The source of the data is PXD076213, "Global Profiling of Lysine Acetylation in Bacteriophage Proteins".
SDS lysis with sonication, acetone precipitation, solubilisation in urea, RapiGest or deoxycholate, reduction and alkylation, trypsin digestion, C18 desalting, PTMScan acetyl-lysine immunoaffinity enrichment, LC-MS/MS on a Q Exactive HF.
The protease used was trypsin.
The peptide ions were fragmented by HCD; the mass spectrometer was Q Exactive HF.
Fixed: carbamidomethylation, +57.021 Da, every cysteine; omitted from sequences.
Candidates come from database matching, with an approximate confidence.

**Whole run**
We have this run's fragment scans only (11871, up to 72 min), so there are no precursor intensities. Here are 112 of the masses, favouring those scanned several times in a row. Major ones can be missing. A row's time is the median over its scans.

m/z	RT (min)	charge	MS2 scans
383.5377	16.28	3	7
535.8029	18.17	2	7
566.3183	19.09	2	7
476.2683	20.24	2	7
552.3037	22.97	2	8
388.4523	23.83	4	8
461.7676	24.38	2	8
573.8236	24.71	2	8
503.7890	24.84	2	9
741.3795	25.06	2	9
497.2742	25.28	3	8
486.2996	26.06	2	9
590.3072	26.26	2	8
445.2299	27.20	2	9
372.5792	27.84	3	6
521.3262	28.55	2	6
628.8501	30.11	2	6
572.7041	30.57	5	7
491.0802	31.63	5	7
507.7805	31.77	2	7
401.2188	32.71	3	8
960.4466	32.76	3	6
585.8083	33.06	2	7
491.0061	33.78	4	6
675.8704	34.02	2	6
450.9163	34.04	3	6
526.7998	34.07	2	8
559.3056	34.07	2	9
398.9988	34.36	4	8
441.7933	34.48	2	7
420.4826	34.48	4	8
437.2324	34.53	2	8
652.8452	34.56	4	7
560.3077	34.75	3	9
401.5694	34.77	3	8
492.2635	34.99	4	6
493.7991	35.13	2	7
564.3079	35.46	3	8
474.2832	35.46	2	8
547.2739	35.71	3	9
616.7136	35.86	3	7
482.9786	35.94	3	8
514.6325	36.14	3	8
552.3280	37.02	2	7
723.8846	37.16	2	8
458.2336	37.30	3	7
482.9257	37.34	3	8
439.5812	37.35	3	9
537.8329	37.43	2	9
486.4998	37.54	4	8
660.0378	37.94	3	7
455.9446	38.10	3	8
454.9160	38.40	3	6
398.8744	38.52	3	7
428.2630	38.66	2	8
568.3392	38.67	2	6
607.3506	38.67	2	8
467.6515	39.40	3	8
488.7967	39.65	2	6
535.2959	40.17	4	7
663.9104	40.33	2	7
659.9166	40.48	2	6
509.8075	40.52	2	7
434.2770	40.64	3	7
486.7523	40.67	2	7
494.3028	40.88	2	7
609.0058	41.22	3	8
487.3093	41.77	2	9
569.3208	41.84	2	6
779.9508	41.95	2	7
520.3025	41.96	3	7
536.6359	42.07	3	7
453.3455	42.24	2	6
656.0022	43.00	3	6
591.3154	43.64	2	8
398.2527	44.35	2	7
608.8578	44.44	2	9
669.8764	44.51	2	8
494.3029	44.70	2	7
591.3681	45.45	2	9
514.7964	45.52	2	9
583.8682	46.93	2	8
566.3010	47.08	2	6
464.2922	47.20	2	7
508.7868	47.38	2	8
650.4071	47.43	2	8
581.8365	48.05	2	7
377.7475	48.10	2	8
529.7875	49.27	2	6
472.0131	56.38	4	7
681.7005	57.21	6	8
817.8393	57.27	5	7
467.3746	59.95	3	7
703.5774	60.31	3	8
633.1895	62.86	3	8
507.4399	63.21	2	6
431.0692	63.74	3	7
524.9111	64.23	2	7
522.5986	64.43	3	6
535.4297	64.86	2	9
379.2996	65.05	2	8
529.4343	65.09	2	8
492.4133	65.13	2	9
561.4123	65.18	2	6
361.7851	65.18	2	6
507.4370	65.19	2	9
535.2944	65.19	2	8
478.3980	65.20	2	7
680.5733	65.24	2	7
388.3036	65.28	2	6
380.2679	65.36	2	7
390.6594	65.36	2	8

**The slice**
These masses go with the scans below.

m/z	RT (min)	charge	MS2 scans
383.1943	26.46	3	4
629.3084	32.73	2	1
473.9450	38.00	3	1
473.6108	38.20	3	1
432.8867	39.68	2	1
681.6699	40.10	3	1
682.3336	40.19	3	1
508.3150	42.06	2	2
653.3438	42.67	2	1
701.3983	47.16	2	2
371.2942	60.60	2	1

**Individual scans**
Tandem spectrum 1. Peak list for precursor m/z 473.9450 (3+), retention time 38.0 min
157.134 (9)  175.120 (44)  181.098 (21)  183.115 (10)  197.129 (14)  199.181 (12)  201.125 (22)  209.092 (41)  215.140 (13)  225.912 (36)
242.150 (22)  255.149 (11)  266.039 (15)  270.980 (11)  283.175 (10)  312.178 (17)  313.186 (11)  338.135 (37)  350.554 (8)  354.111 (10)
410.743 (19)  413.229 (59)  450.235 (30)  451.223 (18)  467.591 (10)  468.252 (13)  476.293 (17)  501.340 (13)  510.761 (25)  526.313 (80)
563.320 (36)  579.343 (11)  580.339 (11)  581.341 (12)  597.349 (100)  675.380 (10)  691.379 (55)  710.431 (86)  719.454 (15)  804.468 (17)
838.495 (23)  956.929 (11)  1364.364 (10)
Candidates:
  QPELLQLALTHR selected as M+1: almost certain, 99%
Peak identities: 175.120 = y_1+ | 312.178 = y_2+ | 413.229 = y_3+ | 526.313 = y_4+ | 597.349 = y_5+ | 710.431 = y_6+ | 838.495 = y_7+ | 476.293 = y_8++ | 468.252 = b_4+ | 255.149 = y_4-NH3++ | 579.343 = y_5-H2O+ | 410.743 = y_7-H2O++ | 209.092 = b_2-NH3+ | 338.135 = b_3-NH3+ | 450.235 = b_4-H2O+ | 451.223 = b_4-NH3+ | 563.320 = b_5-H2O+ | 691.379 = b_6-H2O+ | 804.468 = b_7-H2O+ | 197.129 = internal LT-H2O | 215.140 = internal LT | 242.150 = internal LQ | 313.186 = internal QLA

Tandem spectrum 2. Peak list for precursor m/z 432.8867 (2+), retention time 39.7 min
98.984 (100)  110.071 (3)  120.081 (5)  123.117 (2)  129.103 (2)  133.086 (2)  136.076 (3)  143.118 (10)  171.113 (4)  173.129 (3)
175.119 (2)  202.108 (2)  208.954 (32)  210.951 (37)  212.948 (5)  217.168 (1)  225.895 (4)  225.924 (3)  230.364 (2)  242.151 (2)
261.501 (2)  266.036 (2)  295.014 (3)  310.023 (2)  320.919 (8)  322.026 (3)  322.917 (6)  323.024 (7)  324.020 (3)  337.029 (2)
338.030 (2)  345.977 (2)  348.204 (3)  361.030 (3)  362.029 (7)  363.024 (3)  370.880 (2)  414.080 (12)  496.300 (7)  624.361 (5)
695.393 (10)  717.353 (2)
Candidates: no peptide assigned

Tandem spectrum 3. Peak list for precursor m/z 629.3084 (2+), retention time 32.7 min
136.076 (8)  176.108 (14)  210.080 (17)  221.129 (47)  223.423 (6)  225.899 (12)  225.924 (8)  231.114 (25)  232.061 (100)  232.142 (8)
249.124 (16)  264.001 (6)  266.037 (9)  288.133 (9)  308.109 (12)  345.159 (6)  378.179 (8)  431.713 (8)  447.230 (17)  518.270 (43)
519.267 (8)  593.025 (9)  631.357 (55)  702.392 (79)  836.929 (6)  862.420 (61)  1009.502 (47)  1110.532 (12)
Candidates:
  FTFCALANTGR: almost certain, 99%
Peak identities: 232.142 = y_2+ | 447.230 = y_4+ | 518.270 = y_5+ | 631.357 = y_6+ | 702.392 = y_7+ | 862.420 = y_8+ | 431.713 = y_8++ | 1009.502 = y_9+ | 1110.532 = y_10+ | 249.124 = b_2+ | 231.114 = b_2-H2O+ | 378.179 = b_3-H2O+ | 221.129 = a_2+ | 308.109 = internal FC | 345.159 = internal CAL

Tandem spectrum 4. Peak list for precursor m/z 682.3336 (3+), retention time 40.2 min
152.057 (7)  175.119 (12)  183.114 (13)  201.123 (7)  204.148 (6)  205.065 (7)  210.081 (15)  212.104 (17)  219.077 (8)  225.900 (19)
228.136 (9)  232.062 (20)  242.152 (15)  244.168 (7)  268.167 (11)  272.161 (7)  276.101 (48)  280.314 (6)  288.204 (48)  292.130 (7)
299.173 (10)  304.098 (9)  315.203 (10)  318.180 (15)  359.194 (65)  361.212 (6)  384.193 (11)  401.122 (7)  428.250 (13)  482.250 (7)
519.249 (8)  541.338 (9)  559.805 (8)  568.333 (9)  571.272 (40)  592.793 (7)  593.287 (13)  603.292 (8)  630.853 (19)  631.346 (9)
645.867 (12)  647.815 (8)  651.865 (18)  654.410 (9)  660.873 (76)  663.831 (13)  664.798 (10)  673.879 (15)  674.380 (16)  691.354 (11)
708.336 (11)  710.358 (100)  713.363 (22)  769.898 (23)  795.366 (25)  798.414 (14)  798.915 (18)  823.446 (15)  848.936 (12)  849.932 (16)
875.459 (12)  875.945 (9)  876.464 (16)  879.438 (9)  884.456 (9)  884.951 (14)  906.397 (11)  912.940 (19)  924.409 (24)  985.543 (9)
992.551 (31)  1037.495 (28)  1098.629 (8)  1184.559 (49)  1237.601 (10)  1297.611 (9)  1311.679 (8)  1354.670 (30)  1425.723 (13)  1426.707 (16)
Candidates:
  AGM[Oxidation]ATGLAGLFLESHPDPDK selected as M+2: highly likely, 90%
Peak identities: 359.194 = y_3+ | 571.272 = y_5+ | 708.336 = y_6+ | 795.366 = y_7+ | 924.409 = y_8+ | 1037.495 = y_9+ | 519.249 = y_9++ | 1184.559 = y_10+ | 592.793 = y_10++ | 1354.670 = y_12+ | 1425.723 = y_13+ | 713.363 = y_13++ | 769.898 = y_14++ | 798.414 = y_15++ | 848.936 = y_16++ | 884.456 = y_17++ | 276.101 = b_3+ | 906.397 = y_8-H2O+ | 875.459 = y_17-H2O++ | 875.945 = y_17-NH3++ | 212.104 = b_3-CH4SO+ | 384.193 = b_5-CH4SO+ | 242.152 = internal GLA | 272.161 = internal TGL | 299.173 = internal GLAG | 318.180 = internal GLF | 798.915 = y_15++ isotope | 884.951 = y_17++ isotope

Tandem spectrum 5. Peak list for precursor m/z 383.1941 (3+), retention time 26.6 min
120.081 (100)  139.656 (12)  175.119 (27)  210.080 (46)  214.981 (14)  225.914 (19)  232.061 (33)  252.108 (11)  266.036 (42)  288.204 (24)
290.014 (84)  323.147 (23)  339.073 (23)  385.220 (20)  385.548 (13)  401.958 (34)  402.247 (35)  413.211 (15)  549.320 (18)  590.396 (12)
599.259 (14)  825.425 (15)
Candidates:
  ANHFEFNIR: almost certain, 99%
Peak identities: 175.119 = y_1+ | 288.204 = y_2+ | 402.247 = y_3+ | 549.320 = y_4+ | 825.425 = y_6+ | 323.147 = b_3+ | 599.259 = b_5+ | 385.220 = y_3-NH3+ | 252.108 = internal NH | 120.081 = imm(F)

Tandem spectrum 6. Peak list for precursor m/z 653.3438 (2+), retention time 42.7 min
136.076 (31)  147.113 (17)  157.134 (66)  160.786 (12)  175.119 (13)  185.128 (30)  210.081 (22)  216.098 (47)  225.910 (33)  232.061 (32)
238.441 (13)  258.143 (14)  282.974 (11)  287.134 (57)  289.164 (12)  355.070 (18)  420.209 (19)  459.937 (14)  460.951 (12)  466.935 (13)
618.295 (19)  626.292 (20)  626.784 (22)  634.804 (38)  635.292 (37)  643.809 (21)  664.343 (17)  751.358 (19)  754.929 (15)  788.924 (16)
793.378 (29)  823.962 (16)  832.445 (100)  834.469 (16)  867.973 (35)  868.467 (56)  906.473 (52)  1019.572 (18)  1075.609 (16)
Candidates:
  TNAIIEFIDNR: highly likely, 95%
Peak identities: 175.119 = y_1+ | 289.164 = y_2+ | 664.343 = y_5+ | 793.378 = y_6+ | 906.473 = y_7+ | 1019.572 = y_8+ | 216.098 = b_2+ | 287.134 = b_3+

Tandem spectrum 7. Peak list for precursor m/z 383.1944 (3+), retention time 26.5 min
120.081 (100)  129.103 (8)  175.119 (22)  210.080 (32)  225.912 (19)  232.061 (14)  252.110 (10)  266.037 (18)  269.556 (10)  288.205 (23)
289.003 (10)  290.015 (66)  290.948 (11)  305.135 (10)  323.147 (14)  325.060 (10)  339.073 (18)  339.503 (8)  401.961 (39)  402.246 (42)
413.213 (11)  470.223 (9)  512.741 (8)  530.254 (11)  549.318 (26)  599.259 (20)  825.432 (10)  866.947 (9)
Same precursor as scan 5 and at about the same time. The peaks in common include that scan's b_3+, b_5+, y_1+, y_2+, y_3+, y_4+ and y_6+.
Candidates:
  ANHFEFNIR: almost certain, 99%
Peak identities: 175.119 = y_1+ | 288.205 = y_2+ | 402.246 = y_3+ | 549.318 = y_4+ | 825.432 = y_6+ | 413.213 = y_6++ | 323.147 = b_3+ | 470.223 = b_4+ | 599.259 = b_5+ | 530.254 = y_8-NH3++ | 305.135 = b_3-H2O+ | 252.110 = internal NH | 120.081 = imm(F)

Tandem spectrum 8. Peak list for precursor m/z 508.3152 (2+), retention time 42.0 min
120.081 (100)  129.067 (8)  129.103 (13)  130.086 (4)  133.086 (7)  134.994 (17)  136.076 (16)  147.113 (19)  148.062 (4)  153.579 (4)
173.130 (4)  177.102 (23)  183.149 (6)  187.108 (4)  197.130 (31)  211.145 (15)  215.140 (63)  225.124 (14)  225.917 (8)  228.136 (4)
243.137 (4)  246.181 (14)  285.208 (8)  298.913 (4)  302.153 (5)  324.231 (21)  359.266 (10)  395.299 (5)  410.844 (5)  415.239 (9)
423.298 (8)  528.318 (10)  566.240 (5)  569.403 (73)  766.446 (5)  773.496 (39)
Candidates:
  EIGFPLIVK: almost certain, 98%
Peak identities: 147.113 = y_1+ | 246.181 = y_2+ | 359.266 = y_3+ | 569.403 = y_5+ | 285.208 = y_5++ | 773.496 = y_7+ | 243.137 = b_2+ | 129.103 = y_1-H2O+ | 130.086 = y_1-NH3+ | 225.124 = b_2-H2O+ | 215.140 = a_2+ | 183.149 = internal PL-CO | 211.145 = internal PL | 302.153 = internal GFP | 324.231 = internal PLI | 423.298 = internal PLIV | 120.081 = imm(F)

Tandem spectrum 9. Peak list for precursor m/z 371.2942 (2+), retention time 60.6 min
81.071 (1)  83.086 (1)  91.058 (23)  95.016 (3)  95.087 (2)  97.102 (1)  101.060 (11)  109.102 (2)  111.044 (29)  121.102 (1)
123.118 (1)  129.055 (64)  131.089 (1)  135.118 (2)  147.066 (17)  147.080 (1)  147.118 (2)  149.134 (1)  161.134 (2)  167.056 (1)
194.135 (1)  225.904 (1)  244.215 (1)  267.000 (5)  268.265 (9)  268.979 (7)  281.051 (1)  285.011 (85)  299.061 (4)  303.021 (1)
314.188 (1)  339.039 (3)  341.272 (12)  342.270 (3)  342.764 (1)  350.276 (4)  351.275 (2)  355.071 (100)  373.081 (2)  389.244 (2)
Candidates: none found

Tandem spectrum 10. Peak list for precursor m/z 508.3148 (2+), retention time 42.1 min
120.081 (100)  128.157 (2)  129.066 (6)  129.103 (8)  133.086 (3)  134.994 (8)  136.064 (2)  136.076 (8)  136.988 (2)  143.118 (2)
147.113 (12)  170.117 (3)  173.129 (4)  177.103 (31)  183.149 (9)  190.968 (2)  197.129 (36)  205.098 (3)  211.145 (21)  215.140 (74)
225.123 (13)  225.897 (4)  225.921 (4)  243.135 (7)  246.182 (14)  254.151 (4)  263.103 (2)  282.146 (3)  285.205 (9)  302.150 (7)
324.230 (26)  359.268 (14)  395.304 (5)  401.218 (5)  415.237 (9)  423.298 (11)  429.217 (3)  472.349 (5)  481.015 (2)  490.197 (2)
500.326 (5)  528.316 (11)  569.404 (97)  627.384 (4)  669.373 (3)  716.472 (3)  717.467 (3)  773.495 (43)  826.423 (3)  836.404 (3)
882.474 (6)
Same precursor as scan 8 and at about the same time. The peaks in common include scan 8's b_2+, y_1+, y_2+, y_3+, y_5+, y_5++ and y_7+.
Candidates:
  EIGFPLIVK: almost certain, 99%
Peak identities: 147.113 = y_1+ | 246.182 = y_2+ | 359.268 = y_3+ | 472.349 = y_4+ | 569.404 = y_5+ | 285.205 = y_5++ | 716.472 = y_6+ | 773.495 = y_7+ | 243.135 = b_2+ | 129.103 = y_1-H2O+ | 225.123 = b_2-H2O+ | 282.146 = b_3-H2O+ | 429.217 = b_4-H2O+ | 215.140 = a_2+ | 177.103 = internal GF-CO | 183.149 = internal PL-CO | 205.098 = internal GF | 211.145 = internal PL | 302.150 = internal GFP | 324.230 = internal PLI | 415.237 = internal IGFP | 423.298 = internal PLIV | 120.081 = imm(F)

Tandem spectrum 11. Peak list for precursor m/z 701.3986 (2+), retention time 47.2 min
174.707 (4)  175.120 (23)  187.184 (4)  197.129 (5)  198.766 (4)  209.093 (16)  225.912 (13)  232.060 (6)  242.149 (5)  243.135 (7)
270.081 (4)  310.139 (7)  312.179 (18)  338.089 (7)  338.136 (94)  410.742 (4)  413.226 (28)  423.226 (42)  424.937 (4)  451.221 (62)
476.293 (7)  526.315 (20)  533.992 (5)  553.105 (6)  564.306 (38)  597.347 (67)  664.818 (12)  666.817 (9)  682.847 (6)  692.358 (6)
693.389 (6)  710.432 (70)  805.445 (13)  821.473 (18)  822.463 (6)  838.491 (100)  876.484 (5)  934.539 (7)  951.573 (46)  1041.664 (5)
Candidates:
  [Gln->pyro-Glu]-QPELLQLALTHR: almost certain, 99%
Peak identities: 175.120 = y_1+ | 312.179 = y_2+ | 413.226 = y_3+ | 526.315 = y_4+ | 597.347 = y_5+ | 710.432 = y_6+ | 838.491 = y_7+ | 951.573 = y_8+ | 476.293 = y_8++ | 209.093 = b_2+ | 338.136 = b_3+ | 451.221 = b_4+ | 564.306 = b_5+ | 692.358 = b_6+ | 805.445 = b_7+ | 876.484 = b_8+ | 821.473 = y_7-NH3+ | 410.742 = y_7-H2O++ | 934.539 = y_8-NH3+ | 310.139 = a_3+ | 423.226 = a_4+ | 242.149 = internal LQ | 243.135 = internal EL

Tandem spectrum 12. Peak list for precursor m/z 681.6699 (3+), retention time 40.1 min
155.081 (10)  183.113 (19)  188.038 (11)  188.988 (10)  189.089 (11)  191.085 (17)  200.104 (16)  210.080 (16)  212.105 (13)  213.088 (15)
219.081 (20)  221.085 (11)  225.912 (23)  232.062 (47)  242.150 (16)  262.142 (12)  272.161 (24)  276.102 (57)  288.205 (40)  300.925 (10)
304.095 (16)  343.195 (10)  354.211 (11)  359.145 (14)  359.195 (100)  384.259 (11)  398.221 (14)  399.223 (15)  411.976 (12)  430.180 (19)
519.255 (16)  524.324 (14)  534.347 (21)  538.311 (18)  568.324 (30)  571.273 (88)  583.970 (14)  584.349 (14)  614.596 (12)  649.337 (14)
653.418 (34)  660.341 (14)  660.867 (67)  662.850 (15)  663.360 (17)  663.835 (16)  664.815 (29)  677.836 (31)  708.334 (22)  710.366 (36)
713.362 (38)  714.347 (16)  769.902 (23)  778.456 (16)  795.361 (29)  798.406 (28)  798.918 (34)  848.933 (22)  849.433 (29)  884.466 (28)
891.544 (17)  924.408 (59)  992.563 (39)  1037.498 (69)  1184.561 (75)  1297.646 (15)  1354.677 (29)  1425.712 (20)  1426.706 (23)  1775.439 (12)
Candidates:
  AGM[Oxidation]ATGLAGLFLESHPDPDK: almost certain, 99%
Peak identities: 262.142 = y_2+ | 359.195 = y_3+ | 571.273 = y_5+ | 708.334 = y_6+ | 795.361 = y_7+ | 924.408 = y_8+ | 1037.498 = y_9+ | 519.255 = y_9++ | 1184.561 = y_10+ | 1297.646 = y_11+ | 649.337 = y_11++ | 1354.677 = y_12+ | 677.836 = y_12++ | 1425.712 = y_13+ | 713.362 = y_13++ | 769.902 = y_14++ | 798.406 = y_15++ | 848.933 = y_16++ | 884.466 = y_17++ | 276.102 = b_3+ | 212.105 = b_3-CH4SO+ | 430.180 = b_5-H2O+ | 660.341 = precursor-CH4SO+++ | 191.085 = internal M[Oxidation]A-CO | 213.088 = internal PD | 219.081 = internal M[Oxidation]A | 242.150 = internal GLA | 272.161 = internal TGL | 849.433 = y_16++ isotope | 1426.706 = y_13+ isotope

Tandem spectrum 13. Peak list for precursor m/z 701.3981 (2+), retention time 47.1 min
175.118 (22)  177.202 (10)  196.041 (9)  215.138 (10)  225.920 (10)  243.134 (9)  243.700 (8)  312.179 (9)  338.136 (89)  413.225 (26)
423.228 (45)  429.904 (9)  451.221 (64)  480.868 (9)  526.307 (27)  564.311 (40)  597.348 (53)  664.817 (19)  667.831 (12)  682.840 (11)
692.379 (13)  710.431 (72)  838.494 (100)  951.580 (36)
Same precursor as scan 11 and at about the same time. Recurring here: scan 11's y_1+, y_2+, y_3+, y_4+, y_5+, y_6+, y_7+ and y_8+.
Candidates:
  [Gln->pyro-Glu]-QPELLQLALTHR: almost certain, 99%
Peak identities: 175.118 = y_1+ | 312.179 = y_2+ | 413.225 = y_3+ | 526.307 = y_4+ | 597.348 = y_5+ | 710.431 = y_6+ | 838.494 = y_7+ | 951.580 = y_8+ | 338.136 = b_3+ | 451.221 = b_4+ | 564.311 = b_5+ | 423.228 = a_4+ | 692.379 = precursor-H2O++ | 215.138 = internal LT | 243.134 = internal EL

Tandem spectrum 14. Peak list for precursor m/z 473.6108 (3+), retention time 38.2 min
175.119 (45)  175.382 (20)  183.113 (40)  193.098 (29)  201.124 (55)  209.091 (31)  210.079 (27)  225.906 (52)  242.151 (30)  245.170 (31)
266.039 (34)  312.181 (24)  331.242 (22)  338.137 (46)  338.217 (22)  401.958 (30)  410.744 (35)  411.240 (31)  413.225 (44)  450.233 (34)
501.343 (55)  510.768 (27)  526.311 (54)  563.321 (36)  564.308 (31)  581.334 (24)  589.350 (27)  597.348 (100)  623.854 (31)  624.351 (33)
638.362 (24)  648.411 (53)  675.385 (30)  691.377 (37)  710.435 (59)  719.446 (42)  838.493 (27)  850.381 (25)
Relative to scan 11, this peptide measures about 17.03 Da heavier. Recurring here: scan 11's y_1+, y_2+, y_3+, y_4+, y_5+, y_6+ and y_7+. Shifted by that mass: that scan's b_5+ to 581.334.
Candidates:
  QPELLQLALTHR: almost certain, 99%
Peak identities: 175.119 = y_1+ | 312.181 = y_2+ | 413.225 = y_3+ | 526.311 = y_4+ | 597.348 = y_5+ | 710.435 = y_6+ | 838.493 = y_7+ | 581.334 = b_5+ | 410.744 = y_7-H2O++ | 411.240 = y_7-NH3++ | 209.091 = b_2-NH3+ | 338.137 = b_3-NH3+ | 450.233 = b_4-H2O+ | 563.321 = b_5-H2O+ | 564.308 = b_5-NH3+ | 691.377 = b_6-H2O+ | 242.151 = internal LQ

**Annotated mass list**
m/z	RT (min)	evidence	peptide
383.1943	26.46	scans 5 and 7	ANHFEFNIR
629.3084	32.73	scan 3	FTFCALANTGR
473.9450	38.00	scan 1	QPELLQLALTHR selected as M+1
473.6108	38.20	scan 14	QPELLQLALTHR
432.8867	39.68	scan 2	unknown
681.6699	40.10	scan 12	AGM[Oxidation]ATGLAGLFLESHPDPDK
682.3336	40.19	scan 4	AGM[Oxidation]ATGLAGLFLESHPDPDK selected as M+2
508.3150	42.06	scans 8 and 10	EIGFPLIVK
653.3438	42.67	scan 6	TNAIIEFIDNR
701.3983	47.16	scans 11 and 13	[Gln->pyro-Glu]-QPELLQLALTHR
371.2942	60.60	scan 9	unknown